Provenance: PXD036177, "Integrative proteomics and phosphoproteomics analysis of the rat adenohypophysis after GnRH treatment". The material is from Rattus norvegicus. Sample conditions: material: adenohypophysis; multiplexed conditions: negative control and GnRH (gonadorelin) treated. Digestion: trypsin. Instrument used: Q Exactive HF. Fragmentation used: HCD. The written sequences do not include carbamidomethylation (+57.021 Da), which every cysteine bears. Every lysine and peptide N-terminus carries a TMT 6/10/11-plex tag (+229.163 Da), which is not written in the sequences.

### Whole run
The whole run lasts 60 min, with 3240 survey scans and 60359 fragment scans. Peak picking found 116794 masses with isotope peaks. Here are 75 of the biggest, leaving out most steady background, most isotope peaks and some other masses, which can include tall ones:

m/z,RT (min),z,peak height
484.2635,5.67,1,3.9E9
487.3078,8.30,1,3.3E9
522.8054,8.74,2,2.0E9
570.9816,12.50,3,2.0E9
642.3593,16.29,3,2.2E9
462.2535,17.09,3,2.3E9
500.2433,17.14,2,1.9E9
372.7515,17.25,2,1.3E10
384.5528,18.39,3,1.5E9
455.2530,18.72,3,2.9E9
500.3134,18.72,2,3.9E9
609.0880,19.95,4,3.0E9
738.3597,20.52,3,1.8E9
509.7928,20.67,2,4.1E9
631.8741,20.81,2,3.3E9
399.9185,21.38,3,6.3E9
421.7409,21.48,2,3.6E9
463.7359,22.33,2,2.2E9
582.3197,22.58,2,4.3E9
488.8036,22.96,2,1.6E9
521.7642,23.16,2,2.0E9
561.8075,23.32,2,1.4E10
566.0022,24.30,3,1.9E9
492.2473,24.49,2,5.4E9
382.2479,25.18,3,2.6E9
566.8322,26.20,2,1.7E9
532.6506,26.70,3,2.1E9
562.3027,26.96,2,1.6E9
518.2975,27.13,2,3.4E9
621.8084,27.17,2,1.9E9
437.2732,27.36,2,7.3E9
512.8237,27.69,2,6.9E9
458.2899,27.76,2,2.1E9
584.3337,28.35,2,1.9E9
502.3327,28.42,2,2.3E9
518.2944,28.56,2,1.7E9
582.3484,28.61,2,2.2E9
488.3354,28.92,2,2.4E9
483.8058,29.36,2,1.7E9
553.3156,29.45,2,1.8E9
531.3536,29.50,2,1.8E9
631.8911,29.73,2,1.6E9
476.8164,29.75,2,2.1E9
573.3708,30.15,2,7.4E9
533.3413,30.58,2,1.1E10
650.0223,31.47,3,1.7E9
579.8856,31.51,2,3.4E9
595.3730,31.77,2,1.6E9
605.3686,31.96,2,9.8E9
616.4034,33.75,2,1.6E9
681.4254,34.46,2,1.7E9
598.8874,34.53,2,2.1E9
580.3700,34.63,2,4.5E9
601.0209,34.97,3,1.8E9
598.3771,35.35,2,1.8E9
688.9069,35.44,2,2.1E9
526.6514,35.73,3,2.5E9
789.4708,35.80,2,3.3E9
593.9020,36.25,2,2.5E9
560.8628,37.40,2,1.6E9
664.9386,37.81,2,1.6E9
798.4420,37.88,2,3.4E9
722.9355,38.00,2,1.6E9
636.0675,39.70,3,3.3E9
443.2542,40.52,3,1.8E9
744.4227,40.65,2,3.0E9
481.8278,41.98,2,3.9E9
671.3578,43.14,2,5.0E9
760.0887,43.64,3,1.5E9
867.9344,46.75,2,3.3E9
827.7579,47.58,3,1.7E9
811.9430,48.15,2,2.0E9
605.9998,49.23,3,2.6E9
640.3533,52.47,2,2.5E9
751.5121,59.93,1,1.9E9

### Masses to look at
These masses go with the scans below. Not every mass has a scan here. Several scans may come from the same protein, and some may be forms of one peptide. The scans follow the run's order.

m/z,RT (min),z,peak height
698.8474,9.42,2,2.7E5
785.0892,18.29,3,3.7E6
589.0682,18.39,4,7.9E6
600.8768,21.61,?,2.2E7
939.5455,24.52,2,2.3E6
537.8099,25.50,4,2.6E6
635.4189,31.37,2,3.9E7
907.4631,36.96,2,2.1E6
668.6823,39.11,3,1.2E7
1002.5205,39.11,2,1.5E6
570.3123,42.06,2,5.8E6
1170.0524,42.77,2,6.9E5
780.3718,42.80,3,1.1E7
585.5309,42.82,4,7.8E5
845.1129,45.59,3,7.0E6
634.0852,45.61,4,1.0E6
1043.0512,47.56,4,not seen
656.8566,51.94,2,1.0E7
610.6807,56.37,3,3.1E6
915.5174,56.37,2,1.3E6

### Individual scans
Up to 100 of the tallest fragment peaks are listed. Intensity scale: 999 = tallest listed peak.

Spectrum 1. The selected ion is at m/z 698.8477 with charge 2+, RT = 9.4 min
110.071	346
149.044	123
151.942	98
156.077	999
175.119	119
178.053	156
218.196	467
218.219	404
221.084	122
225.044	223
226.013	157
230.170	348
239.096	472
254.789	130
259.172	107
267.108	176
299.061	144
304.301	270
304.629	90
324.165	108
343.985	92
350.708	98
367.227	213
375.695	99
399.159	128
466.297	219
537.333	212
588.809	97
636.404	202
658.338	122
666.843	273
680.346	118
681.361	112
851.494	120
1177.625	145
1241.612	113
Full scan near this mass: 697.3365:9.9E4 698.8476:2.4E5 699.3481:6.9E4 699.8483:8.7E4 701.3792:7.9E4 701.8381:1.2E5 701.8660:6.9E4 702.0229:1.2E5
Sequences that fit:
1. HVAVTNM(+15.99)NEH (99%)
Source protein: Kinesin-1 heavy chain (Kif5b, Q2PQA9) (or a close relative)
Peak assignments: 156.077 = y1, 230.170 = tag ion, 110.071 = immonium H, 666.843 = precursor-CH4SO^2, 466.297 = b2, 367.227 = b1, 537.333 = b3, 636.404 = b4, 267.108 = y2-H2O, 399.159 = y3, 851.494 = b6, 1241.612 = b9

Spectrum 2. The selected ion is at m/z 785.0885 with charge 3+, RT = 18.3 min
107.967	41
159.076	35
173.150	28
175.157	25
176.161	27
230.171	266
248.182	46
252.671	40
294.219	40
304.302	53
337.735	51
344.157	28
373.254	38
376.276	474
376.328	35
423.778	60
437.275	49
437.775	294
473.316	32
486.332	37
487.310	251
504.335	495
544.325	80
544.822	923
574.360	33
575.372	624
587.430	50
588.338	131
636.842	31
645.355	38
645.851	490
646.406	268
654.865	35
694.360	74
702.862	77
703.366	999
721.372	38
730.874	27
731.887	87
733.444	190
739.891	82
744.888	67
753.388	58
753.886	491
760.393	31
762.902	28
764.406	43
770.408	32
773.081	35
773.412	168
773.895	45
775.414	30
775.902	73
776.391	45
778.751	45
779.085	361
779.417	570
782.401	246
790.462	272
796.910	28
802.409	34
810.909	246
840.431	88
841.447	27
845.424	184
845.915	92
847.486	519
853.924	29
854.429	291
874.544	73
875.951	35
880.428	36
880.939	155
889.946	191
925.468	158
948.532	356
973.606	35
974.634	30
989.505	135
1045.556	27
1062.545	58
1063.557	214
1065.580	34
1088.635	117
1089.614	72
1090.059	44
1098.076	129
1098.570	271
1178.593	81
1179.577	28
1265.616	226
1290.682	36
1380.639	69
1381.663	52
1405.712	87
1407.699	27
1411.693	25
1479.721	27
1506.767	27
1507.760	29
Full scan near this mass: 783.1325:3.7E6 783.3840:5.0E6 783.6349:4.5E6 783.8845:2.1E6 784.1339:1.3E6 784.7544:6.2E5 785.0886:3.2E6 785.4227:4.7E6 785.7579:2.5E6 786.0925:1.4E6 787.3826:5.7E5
Sequences that fit:
1. KSAEVDSDDTGGSAAQK (99%)
Source protein: Kinesin-1 heavy chain (Kif5b, Q2PQA9)
Peak assignments: 703.366 = b9^2, 544.822 = b6^2, 575.372 = y3, 779.417 = precursor-NH3^3, 847.486 = y7, 504.335 = y2, 753.886 = b10^2, 645.851 = b8^2, 376.276 = y1, 779.085 = precursor-H2O^3, 948.532 = y8, 437.775 = b4^2, 854.429 = b13^2, 790.462 = y6, 646.406 = y4, 230.171 = tag ion, 487.310 = b5^2, 810.909 = b12^2, 782.401 = b11^2, 1265.616 = y11, 1063.557 = y9, 889.946 = b14^2, 733.444 = y5, 845.424 = b13-H2O^2, 925.468 = b15^2, 880.939 = b14-H2O^2, 989.505 = b16^2, 588.338 = b7^2, 1088.635 = b6, 845.915 = b13-NH3^2, 1405.712 = b9, 1178.593 = y10, 694.360 = b9-H2O^2, 874.544 = b4, 1380.639 = y12, 744.888 = b10-H2O^2, 337.735 = b2^2, 587.430 = b1, 773.895 = b11-NH3^2, 294.219 = b1^2, 252.671 = y2^2, 373.254 = b3^2, 1290.682 = b8, 973.606 = b5, 159.076 = int SA, 802.409 = b12-NH3^2, 636.842 = b8-H2O^2, 1507.760 = b10 isotope, 1045.556 = y9-H2O, 1479.721 = y13, 1506.767 = b10

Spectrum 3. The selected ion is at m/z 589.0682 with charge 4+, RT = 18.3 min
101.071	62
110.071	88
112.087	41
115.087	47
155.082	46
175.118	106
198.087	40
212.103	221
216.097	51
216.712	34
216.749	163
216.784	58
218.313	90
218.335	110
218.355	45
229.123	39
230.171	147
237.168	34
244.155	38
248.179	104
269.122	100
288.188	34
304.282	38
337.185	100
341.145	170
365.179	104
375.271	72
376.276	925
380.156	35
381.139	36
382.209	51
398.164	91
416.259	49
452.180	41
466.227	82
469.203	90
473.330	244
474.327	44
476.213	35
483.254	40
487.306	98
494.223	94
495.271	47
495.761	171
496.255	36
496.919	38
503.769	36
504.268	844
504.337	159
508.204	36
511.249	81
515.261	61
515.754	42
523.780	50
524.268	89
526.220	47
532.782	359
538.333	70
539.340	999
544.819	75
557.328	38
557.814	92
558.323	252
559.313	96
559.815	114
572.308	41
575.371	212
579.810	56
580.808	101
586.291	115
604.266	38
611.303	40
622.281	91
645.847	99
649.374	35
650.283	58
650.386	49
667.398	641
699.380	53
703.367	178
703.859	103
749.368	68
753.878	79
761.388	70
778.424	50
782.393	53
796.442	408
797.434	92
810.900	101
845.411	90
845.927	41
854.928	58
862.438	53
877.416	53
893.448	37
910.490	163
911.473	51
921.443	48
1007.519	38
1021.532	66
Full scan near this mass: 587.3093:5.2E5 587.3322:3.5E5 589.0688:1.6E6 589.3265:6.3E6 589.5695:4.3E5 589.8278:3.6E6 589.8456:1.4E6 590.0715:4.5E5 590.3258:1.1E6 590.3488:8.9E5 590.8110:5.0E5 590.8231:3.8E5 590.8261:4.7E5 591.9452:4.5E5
The same neutral mass as scan 2, at another charge and at about the same time. Shared peaks include that scan's b8^2, b9^2, b10^2, b11^2, b12^2, y1, y2 and y3.
Sequences that fit:
1. KSAEVDSDDTGGSAAQK (99%)
Source protein: Kinesin-1 heavy chain (Kif5b, Q2PQA9)
Peak assignments: 376.276 = y1, 575.371 = y3, 703.367 = b9^2, 504.337 = y2, 230.171 = tag ion, 810.900 = b12^2, 645.847 = b8^2, 487.306 = b5^2, 845.411 = b13-H2O^2, 753.878 = b10^2, 544.819 = b6^2, 101.071 = immonium Q, 782.393 = b11^2, 845.927 = b13-NH3^2, 244.155 = y2-NH3^2, 288.188 = y3^2

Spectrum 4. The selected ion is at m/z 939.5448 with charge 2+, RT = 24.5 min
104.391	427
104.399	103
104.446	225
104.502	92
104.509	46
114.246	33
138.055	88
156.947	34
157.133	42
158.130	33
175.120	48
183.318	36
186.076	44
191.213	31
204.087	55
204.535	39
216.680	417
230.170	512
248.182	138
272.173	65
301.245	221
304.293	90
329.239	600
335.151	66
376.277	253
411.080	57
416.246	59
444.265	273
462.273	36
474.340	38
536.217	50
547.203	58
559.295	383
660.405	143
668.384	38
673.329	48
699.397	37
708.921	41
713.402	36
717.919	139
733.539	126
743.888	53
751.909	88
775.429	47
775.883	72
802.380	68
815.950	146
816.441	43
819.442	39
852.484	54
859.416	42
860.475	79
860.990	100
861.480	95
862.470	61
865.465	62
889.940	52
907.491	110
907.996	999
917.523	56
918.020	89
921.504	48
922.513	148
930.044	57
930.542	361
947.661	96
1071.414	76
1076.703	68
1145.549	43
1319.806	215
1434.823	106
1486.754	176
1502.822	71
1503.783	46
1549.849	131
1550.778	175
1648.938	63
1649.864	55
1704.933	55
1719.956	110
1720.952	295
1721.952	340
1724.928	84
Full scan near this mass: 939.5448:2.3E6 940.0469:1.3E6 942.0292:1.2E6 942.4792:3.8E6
Sequences that fit:
1. VDDNEETIKK (99%)
Source protein: Adenylate kinase isoenzyme 1 (Ak1, P39069)
Peak assignments: 329.239 = b1, 230.170 = tag ion, 559.295 = b3, 930.542 = precursor-H2O^2, 444.265 = b2, 376.277 = y1, 301.245 = a1, 1319.806 = y7, 660.405 = y7^2, 717.919 = y8^2, 1549.849 = y9, 733.539 = y2, 1434.823 = y8, 947.661 = y4, 751.909 = b9^2, 1502.822 = b9, 802.380 = b5, 1076.703 = y5, 673.329 = b4, 775.429 = y9^2, 1145.549 = b8, 708.921 = y8-H2O^2

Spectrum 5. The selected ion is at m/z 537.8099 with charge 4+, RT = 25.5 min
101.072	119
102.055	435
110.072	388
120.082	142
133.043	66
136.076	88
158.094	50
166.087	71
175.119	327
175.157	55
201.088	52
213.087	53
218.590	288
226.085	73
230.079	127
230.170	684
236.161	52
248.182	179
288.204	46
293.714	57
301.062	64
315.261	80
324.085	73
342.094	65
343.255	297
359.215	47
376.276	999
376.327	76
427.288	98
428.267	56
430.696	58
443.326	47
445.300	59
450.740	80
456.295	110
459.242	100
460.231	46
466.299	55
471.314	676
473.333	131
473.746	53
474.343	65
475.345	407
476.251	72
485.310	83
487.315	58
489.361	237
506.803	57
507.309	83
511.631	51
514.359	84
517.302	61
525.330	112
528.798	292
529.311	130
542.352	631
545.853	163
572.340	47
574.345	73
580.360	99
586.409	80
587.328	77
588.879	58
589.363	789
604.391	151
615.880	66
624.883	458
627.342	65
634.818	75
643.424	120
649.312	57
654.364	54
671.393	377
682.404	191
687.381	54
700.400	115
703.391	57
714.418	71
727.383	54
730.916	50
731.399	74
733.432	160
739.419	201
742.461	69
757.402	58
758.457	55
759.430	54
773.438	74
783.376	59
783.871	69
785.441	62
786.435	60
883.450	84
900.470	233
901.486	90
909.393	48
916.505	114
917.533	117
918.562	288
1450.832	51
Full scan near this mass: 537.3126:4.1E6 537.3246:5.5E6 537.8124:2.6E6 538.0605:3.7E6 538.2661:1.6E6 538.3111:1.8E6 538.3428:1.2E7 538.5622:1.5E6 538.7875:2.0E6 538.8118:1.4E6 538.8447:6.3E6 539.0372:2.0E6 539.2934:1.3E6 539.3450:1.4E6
Sequences that fit:
1. LQAENDASKEEVK (99%)
Source protein: Kinesin-1 heavy chain (Kif5b, Q2PQA9)
Peak assignments: 376.276 = y1, 589.363 = y6^2, 230.170 = tag ion, 471.314 = b2, 542.352 = b3, 624.883 = y7^2, 102.055 = immonium E, 475.345 = y2, 671.393 = b4, 343.255 = b1, 900.470 = b6, 739.419 = y9^2, 545.853 = y5^2, 733.432 = y4, 604.391 = y3, 230.079 = int ND, 101.072 = immonium Q, 525.330 = b3-NH3, 580.360 = y6-H2O^2, 427.288 = int SK-H2O, 514.359 = a3, 315.261 = a1, 574.345 = int SKE, 615.880 = y7-H2O^2, 785.441 = b5, 445.300 = int SK, 654.364 = b4-NH3, 201.088 = int AE

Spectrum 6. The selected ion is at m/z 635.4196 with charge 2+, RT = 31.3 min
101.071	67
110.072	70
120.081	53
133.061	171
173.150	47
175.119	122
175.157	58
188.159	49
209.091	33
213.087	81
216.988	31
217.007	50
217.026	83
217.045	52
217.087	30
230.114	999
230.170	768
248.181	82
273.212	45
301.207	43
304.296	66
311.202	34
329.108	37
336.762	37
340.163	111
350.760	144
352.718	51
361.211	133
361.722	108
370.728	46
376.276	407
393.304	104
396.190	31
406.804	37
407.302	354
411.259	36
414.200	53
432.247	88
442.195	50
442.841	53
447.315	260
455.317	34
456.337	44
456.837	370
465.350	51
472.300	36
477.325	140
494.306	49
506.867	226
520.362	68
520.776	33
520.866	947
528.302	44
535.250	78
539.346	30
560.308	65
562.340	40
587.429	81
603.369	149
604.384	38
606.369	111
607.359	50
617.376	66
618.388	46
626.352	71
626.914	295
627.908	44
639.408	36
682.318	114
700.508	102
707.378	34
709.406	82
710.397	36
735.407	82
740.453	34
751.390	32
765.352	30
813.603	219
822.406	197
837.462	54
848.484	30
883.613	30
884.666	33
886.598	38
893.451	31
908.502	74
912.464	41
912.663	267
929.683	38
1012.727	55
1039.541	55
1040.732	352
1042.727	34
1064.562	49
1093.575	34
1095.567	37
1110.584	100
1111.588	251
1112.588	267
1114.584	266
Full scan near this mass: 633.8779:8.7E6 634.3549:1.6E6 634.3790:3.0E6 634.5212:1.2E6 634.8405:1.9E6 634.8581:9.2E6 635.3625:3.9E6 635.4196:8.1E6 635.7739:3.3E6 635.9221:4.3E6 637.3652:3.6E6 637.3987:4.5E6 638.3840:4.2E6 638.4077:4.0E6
Sequences that fit:
1. KLIVQPN (95%)
Source protein: Dipeptidyl peptidase 3 (Dpp3, O55096)
Peak assignments: 230.114 = y2, 520.866 = b5^2, 230.170 = tag ion, 456.837 = b4^2, 1040.732 = b5, 912.663 = b4, 813.603 = b3, 133.061 = y1, 340.163 = y3-H2O, 700.508 = b2, 587.429 = b1, 213.087 = y2-NH3, 101.071 = immonium Q, 1012.727 = a5, 884.666 = a4

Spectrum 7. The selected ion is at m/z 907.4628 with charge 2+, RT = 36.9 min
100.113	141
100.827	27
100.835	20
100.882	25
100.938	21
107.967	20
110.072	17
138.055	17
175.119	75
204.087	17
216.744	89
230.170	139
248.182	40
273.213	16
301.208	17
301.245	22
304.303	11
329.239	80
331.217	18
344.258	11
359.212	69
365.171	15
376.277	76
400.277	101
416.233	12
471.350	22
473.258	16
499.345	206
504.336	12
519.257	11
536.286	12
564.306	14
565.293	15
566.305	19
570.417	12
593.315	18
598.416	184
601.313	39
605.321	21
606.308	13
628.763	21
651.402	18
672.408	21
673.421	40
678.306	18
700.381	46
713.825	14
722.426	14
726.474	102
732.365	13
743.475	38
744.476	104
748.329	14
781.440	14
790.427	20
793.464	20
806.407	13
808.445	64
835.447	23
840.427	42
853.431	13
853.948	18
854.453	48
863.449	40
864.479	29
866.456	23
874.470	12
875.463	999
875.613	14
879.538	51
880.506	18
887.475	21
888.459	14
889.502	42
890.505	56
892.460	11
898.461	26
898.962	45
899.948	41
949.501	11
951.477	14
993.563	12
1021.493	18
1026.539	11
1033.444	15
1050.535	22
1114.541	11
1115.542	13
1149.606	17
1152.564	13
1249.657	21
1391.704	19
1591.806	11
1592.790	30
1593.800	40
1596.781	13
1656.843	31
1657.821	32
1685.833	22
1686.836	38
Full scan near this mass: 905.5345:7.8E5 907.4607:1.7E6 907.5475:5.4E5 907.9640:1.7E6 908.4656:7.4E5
Sequences that fit:
1. EGGQVYGTMGGM(+15.99)LIR (70%)
2. EGGQVYGTM(+15.99)GGMLIR (20%)
Localization is not certain.
Source protein: Proteasome subunit beta type-9 (Psmb9, P28077)
Peak assignments, assuming the first: 875.463 = precursor-CH4SO^2, 230.170 = tag ion, 175.119 = y1, 359.212 = b1, 700.381 = b5, 898.962 = precursor-NH3^2, 863.449 = b6, 601.313 = b4, 898.461 = precursor-H2O^2, 835.447 = a6, 887.475 = y9-CH4SO, 1391.704 = y14-CH4SO, 331.217 = a1, 1149.606 = y11-CH4SO, 473.258 = b3, 951.477 = y9, 1152.564 = b9, 1115.542 = y10 isotope, 416.233 = b2, 1114.541 = y10

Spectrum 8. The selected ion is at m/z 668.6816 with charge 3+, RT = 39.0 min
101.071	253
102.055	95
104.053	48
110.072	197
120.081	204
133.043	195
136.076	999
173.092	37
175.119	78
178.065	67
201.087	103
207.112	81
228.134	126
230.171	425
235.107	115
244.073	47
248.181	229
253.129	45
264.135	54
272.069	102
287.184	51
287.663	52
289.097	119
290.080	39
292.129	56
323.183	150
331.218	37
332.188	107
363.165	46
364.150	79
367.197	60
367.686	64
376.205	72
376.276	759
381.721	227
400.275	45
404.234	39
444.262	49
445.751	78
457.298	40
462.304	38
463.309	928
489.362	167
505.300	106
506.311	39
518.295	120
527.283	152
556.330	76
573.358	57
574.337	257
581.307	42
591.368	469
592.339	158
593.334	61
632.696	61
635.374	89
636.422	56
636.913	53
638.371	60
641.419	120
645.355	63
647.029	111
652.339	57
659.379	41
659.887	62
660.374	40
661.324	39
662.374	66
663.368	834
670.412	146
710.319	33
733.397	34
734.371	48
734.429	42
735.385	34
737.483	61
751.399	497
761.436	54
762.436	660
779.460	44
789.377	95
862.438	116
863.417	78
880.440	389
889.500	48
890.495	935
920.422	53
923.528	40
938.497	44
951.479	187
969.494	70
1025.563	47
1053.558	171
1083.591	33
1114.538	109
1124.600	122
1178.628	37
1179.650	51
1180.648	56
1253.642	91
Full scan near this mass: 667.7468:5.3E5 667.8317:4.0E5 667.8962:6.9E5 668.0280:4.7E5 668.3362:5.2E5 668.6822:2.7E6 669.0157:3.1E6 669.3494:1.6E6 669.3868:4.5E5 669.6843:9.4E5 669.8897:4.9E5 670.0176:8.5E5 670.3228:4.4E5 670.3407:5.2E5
Sequences that fit:
1. FQSAVQYAECQSK (99%)
Source protein: Beta-mannosidase (Manba, Q4FZV0)
Peak assignments: 136.076 = immonium Y, 890.495 = b6, 463.309 = y2, 663.368 = b4, 376.276 = y1, 762.436 = b5, 751.399 = y4, 591.368 = y3, 230.171 = tag ion, 880.440 = y5, 574.337 = y3-NH3, 101.071 = immonium Q, 120.081 = immonium F, 133.043 = immonium C(cam), 951.479 = y6, 1053.558 = b7, 228.134 = int VQ, 1124.600 = b8, 289.097 = int CQ, 862.438 = y5-H2O, 235.107 = int YA, 1114.538 = y7, 505.300 = b2, 201.087 = int AE, 272.069 = int EC-H2O, 102.055 = immonium E, 1253.642 = b9, 635.374 = a4, 207.112 = int YA-CO, 364.150 = int YAE, 863.417 = y5-NH3, 376.205 = y4^2, 367.686 = y4-NH3^2, 645.355 = b4-H2O, 367.197 = y4-H2O^2, 573.358 = y3-H2O, 292.129 = int QY, 264.135 = int QY-CO, 287.184 = y3-H2O^2, 734.371 = y4-NH3, 1025.563 = a7, 363.165 = int QYA, 290.080 = int EC, 173.092 = int AE-CO
Probable co-eluting peptide: SSPCQMCGETFLK (3+), giving 404.234 = b2, 489.362 = y2, 661.324 = b4, 737.483 = y4, 789.377 = b5, 920.422 = b6

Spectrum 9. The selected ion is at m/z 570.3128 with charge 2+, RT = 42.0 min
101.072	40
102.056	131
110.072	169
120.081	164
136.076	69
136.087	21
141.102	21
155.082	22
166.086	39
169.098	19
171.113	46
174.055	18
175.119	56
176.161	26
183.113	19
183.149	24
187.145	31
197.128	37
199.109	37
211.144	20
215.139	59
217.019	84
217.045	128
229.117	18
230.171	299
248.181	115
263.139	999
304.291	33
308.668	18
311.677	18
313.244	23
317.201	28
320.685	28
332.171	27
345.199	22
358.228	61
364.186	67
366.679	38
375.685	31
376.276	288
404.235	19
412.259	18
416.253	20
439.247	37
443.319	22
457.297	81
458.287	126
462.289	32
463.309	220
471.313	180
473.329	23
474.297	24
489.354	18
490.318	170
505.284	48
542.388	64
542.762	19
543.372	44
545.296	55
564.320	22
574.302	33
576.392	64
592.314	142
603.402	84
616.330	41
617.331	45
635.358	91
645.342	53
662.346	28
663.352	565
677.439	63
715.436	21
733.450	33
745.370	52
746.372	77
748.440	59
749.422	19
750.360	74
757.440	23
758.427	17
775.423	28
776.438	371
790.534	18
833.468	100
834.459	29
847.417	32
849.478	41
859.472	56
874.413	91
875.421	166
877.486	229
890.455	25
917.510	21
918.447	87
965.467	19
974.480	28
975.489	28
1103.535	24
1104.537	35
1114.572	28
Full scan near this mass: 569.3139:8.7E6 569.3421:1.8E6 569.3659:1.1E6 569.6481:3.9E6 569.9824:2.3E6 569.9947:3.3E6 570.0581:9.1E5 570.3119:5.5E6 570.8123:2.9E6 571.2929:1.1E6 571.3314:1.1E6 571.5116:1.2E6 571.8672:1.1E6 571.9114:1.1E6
Sequences that fit:
1. SSTSAITPF (99%)
Source protein: Beta-mannosidase (Manba, Q4FZV0)
Peak assignments: 263.139 = y2, 663.352 = b5, 776.438 = b6, 230.171 = tag ion, 877.486 = b7, 120.081 = immonium F, 592.314 = b4, 635.358 = a5, 364.186 = y3, 748.440 = a6, 859.472 = b7-H2O, 645.342 = b5-H2O, 505.284 = b3, 617.331 = y6-H2O, 166.086 = y1, 574.302 = b4-H2O, 317.201 = b1, 564.320 = a4, 404.235 = b2, 758.427 = b6-H2O

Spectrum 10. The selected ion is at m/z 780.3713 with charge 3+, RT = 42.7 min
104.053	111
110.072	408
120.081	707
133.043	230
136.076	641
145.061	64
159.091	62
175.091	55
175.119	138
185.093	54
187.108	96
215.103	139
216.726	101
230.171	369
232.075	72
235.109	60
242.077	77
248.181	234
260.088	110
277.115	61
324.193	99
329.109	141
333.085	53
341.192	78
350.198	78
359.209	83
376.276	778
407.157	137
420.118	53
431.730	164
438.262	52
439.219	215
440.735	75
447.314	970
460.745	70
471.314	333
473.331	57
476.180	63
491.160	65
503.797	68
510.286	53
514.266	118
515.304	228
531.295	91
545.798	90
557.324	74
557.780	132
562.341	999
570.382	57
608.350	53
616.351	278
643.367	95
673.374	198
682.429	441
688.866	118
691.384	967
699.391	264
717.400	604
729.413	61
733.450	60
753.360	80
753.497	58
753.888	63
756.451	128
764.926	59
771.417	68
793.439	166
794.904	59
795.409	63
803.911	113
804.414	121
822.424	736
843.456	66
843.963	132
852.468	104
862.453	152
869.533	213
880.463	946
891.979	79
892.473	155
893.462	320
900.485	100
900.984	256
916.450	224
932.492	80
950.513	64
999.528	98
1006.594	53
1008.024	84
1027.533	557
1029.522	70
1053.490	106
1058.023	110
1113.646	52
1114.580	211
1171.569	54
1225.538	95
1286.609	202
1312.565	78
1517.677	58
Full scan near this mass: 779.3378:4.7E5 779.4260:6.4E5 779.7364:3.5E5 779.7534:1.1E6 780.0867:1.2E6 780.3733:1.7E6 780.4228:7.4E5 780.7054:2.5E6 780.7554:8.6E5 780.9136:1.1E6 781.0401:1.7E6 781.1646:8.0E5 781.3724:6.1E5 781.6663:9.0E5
Sequences that fit:
1. EGVTTYFSGDCAMEDAK (99%)
Source protein: Dipeptidyl peptidase 3 (Dpp3, O55096)
Peak assignments: 562.341 = y3, 447.314 = y2, 691.384 = y4, 880.463 = b6, 376.276 = y1, 822.424 = y5, 120.081 = immonium F, 136.076 = immonium Y, 717.400 = b5, 1027.533 = b7, 230.171 = tag ion, 893.462 = y6, 616.351 = b4, 699.391 = b5-H2O, 133.043 = immonium C(cam), 515.304 = b3, 1286.609 = b10, 673.374 = y4-H2O, 862.453 = b6-H2O, 407.157 = int FSGD, 804.414 = y5-H2O, 104.053 = immonium M, 260.088 = int SGD, 1053.490 = y7, 852.468 = a6, 1225.538 = y9, 359.209 = b1, 1312.565 = y10, 242.077 = int SGD-H2O, 232.075 = int CA, 145.061 = int SG, 235.109 = int FS, 1517.677 = b12, 420.118 = int SGDC, 333.085 = int GDC

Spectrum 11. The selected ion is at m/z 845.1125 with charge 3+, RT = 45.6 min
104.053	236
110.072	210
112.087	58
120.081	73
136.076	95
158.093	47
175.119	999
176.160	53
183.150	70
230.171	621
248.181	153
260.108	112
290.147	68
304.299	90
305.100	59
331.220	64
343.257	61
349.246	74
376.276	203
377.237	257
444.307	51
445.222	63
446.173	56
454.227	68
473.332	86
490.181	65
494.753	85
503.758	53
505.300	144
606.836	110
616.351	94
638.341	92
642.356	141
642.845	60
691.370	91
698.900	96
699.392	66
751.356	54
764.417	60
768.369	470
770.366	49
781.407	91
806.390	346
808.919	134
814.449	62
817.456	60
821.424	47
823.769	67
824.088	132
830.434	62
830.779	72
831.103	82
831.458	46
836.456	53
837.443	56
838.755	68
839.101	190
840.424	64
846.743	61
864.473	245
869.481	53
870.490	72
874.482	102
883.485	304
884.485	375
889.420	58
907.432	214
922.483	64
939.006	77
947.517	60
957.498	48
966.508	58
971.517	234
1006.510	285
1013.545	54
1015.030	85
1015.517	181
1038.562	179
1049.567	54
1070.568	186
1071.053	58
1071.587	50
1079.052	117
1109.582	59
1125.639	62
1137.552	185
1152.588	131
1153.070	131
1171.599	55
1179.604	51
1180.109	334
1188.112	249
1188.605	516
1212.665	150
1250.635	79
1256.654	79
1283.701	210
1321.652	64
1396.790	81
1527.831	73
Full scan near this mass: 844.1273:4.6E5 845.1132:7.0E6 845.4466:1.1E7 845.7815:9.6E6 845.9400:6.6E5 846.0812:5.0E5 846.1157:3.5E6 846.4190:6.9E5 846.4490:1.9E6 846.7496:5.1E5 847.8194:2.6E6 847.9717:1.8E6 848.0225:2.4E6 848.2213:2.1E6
Sequences that fit:
1. FQGEDTVMIASKPYAFDR (99%)
Source protein: Kinesin-1 heavy chain (Kif5b, Q2PQA9)
Peak assignments: 175.119 = y1, 230.171 = tag ion, 768.369 = y6, 806.390 = b5, 1180.109 = b17^2, 883.485 = b12^2, 1006.510 = b7, 377.237 = b1, 864.473 = y13^2, 104.053 = immonium M, 907.432 = b6, 1283.701 = y9, 839.101 = precursor-H2O^3, 1137.552 = b8, 1212.665 = y8, 505.300 = b2, 642.356 = y9^2, 1079.052 = y17^2, 606.836 = y8^2, 874.482 = b12-H2O^2, 698.900 = y10^2, 136.076 = immonium Y, 691.370 = b4, 1015.030 = y16^2, 1396.790 = y10, 1250.635 = b9, 349.246 = a1, 1527.831 = y11, 120.081 = immonium F, 290.147 = y2, 1321.652 = b10, 1125.639 = y7, 764.417 = y11^2, 889.420 = b6-H2O, 112.087 = immonium R-NH3, 1171.599 = b17-NH3^2, 1013.545 = b14^2, 751.356 = y6-NH3, 158.093 = y1-NH3

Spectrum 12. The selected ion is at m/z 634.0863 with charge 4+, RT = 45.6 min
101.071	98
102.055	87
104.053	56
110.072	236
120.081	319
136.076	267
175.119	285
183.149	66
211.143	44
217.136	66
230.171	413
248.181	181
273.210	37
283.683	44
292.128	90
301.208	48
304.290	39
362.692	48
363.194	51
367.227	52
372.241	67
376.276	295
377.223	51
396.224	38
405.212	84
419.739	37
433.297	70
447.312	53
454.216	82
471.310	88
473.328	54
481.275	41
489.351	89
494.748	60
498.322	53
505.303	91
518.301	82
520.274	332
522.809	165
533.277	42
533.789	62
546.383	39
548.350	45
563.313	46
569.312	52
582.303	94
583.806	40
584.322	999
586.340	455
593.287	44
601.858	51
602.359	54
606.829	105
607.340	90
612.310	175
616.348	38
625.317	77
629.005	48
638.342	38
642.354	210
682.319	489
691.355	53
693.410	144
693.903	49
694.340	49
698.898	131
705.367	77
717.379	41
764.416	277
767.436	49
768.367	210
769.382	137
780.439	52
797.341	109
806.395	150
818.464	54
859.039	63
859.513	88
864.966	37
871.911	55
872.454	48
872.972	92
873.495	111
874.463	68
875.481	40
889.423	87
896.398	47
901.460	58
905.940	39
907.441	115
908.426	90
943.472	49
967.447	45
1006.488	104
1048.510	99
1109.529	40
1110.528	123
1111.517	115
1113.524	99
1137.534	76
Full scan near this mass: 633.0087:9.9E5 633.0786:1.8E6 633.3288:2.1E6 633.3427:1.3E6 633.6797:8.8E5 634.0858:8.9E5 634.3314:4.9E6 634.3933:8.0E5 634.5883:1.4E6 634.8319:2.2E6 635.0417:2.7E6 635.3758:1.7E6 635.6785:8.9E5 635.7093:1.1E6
Same neutral mass as scan 11, at another charge and at about the same time. Shared peaks include that scan's b7, b8, y1, y6, y8^2, y9^2, y10^2 and y11^2.
Sequences that fit:
1. FQGEDTVMIASKPYAFDR (99%)
Source protein: Kinesin-1 heavy chain (Kif5b, Q2PQA9)
Peak assignments: 230.171 = tag ion, 120.081 = immonium F, 175.119 = y1, 764.416 = y11^2, 136.076 = immonium Y, 768.367 = y6, 642.354 = y9^2, 806.395 = b5, 698.898 = y10^2, 907.441 = b6, 606.829 = y8^2, 1006.488 = b7, 101.071 = immonium Q, 505.303 = b2, 889.423 = b6-H2O, 102.055 = immonium E, 1137.534 = b8, 874.463 = b12-H2O^2, 104.053 = immonium M, 691.355 = b4, 563.313 = y7^2

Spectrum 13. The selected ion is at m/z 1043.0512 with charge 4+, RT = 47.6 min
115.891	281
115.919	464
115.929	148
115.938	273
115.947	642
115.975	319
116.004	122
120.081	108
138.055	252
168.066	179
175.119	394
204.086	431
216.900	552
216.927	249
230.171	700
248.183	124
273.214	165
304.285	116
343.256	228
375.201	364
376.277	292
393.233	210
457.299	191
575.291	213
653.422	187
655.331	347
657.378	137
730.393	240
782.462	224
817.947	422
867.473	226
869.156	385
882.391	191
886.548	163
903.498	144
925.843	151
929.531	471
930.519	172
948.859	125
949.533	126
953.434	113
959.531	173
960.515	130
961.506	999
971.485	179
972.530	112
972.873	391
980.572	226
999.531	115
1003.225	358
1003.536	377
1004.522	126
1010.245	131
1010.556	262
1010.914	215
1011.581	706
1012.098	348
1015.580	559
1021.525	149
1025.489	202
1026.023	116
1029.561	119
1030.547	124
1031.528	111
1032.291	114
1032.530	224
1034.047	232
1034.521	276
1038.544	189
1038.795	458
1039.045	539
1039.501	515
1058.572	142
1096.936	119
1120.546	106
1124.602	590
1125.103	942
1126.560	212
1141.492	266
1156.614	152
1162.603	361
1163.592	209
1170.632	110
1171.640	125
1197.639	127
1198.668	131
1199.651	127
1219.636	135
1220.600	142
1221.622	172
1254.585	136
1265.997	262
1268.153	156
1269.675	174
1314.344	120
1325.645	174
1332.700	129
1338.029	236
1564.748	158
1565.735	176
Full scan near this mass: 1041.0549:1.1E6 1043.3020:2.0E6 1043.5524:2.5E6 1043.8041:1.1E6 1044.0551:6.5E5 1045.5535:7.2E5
Sequences that fit:
1. ANLEAFTADKDVAITNDKPAAAIGMAGSFTDAER (90%)
Source protein: Kinesin-1 heavy chain (Kif5b, Q2PQA9)
Peak assignments: 961.506 = y17^2, 1125.103 = b17^2 isotope, 230.171 = tag ion, 1124.602 = b17^2, 1039.045 = precursor-NH3^4 isotope, 1038.795 = precursor-NH3^4, 817.947 = b11^2, 175.119 = y1, 869.156 = b18^3, 375.201 = y3, 1162.603 = b9, 1141.492 = y11, 867.473 = b12^2, 1126.560 = y20^2, 882.391 = y8, 1038.544 = precursor-H2O^4, 1325.645 = y24^2, 959.531 = b14^2, 273.214 = a1, 1564.748 = y16, 1268.153 = y23^2, 1058.572 = b16-NH3^2, 657.378 = b4, 1254.585 = y12, 1010.245 = b23^3, 948.859 = b21^3, 1030.547 = b8-NH3, 1029.561 = b8-H2O, 953.434 = y9, 972.530 = b22^3, 120.081 = immonium F

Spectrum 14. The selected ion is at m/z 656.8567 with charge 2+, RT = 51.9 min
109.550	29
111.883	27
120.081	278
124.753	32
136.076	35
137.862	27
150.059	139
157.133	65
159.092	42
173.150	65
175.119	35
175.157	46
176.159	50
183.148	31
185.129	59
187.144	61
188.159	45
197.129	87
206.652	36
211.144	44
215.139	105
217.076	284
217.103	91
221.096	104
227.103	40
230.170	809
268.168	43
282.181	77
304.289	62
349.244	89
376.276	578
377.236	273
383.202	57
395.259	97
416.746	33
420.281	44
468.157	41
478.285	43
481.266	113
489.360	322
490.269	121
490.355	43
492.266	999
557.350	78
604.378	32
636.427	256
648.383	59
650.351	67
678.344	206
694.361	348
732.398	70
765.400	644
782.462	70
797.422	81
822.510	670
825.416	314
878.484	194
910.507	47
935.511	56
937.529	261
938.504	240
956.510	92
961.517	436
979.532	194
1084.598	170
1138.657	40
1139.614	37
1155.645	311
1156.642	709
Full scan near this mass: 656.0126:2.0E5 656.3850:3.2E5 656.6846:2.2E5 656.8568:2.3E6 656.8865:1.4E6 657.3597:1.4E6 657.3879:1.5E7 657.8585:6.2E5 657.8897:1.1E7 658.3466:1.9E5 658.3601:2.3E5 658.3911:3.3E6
Sequences that fit:
1. FTTDAITLAM (99%)
Source protein: Proteasome subunit beta type-9 (Psmb9, P28077)
Peak assignments: 230.170 = tag ion, 765.400 = b5, 961.517 = b7-H2O, 694.361 = b4, 120.081 = immonium F, 377.236 = b1, 979.532 = b7, 878.484 = b6, 150.059 = y1, 221.096 = y2, 349.244 = a1, 478.285 = b2

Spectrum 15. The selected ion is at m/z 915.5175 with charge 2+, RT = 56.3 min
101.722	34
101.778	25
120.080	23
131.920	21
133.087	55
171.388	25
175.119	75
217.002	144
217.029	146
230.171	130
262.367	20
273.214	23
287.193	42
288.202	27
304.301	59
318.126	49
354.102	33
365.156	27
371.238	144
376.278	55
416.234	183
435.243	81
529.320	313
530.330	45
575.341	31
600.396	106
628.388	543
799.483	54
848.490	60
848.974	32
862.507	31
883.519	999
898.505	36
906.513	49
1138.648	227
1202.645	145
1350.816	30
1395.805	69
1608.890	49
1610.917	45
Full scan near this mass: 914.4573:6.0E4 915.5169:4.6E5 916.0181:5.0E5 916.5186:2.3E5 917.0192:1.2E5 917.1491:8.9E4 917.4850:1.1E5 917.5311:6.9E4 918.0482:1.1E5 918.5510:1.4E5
Sequences that fit:
1. GELVPLETVLDM(+15.99)LR (99%)
Source protein: Adenylate kinase isoenzyme 1 (Ak1, P39069)
Peak assignments: 883.519 = precursor-CH4SO^2, 628.388 = b4, 529.320 = b3, 1138.648 = y10-CH4SO, 416.234 = b2, 1202.645 = y10, 371.238 = y3-CH4SO, 230.171 = tag ion, 600.396 = a4, 435.243 = y3, 175.119 = y1, 1395.805 = b11, 906.513 = precursor-H2O^2, 287.193 = b1, 288.202 = y2

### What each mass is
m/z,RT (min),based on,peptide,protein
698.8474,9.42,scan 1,HVAVTNM(+15.99)NEH,Kif5b (or a close relative)
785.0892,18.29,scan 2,KSAEVDSDDTGGSAAQK,Kif5b
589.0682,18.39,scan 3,KSAEVDSDDTGGSAAQK,Kif5b
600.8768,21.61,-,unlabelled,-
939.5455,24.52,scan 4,VDDNEETIKK,Ak1
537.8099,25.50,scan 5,LQAENDASKEEVK,Kif5b
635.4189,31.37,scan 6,KLIVQPN,Dpp3
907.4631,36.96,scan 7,EGGQVYGTMGGM(+15.99)LIR (site uncertain),Psmb9
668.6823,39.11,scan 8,FQSAVQYAECQSK,Manba
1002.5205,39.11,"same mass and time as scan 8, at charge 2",FQSAVQYAECQSK,Manba
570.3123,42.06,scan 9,SSTSAITPF,Manba
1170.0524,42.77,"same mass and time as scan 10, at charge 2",EGVTTYFSGDCAMEDAK,Dpp3
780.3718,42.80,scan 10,EGVTTYFSGDCAMEDAK,Dpp3
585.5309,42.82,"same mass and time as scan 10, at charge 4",EGVTTYFSGDCAMEDAK,Dpp3
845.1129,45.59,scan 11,FQGEDTVMIASKPYAFDR,Kif5b
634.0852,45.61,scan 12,FQGEDTVMIASKPYAFDR,Kif5b
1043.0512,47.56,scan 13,ANLEAFTADKDVAITNDKPAAAIGMAGSFTDAER,Kif5b
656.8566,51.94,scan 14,FTTDAITLAM,Psmb9
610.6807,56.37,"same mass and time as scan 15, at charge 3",GELVPLETVLDM(+15.99)LR,Ak1
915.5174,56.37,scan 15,GELVPLETVLDM(+15.99)LR,Ak1

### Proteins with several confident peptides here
- Scans 1, 2, 3, 5, 11, 12 and 13: 5 peptides of Kinesin-1 heavy chain (Kif5b, Q2PQA9). These scans cover residues 33-50, 191-200, 385-418, 477-489 and 813-829 of its 963 residues. 1 of the peptides could also come from a close relative.
- Scans 4 and 15: 2 peptides of Adenylate kinase isoenzyme 1 (Ak1, P39069). These scans cover residues 64-77 and 139-148 of its 194 residues.
- Scans 6 and 10: 2 peptides of Dipeptidyl peptidase 3 (Dpp3, O55096). These scans cover residues 166-182 and 670-676 of its 738 residues.
- Scans 7 and 14: 2 peptides of Proteasome subunit beta type-9 (Psmb9, P28077). These scans cover residues 127-141 and 174-183 of its 219 residues.
- Scans 8 and 9: 2 peptides of Beta-mannosidase (Manba, Q4FZV0). These scans cover residues 144-156 and 821-829 of its 881 residues.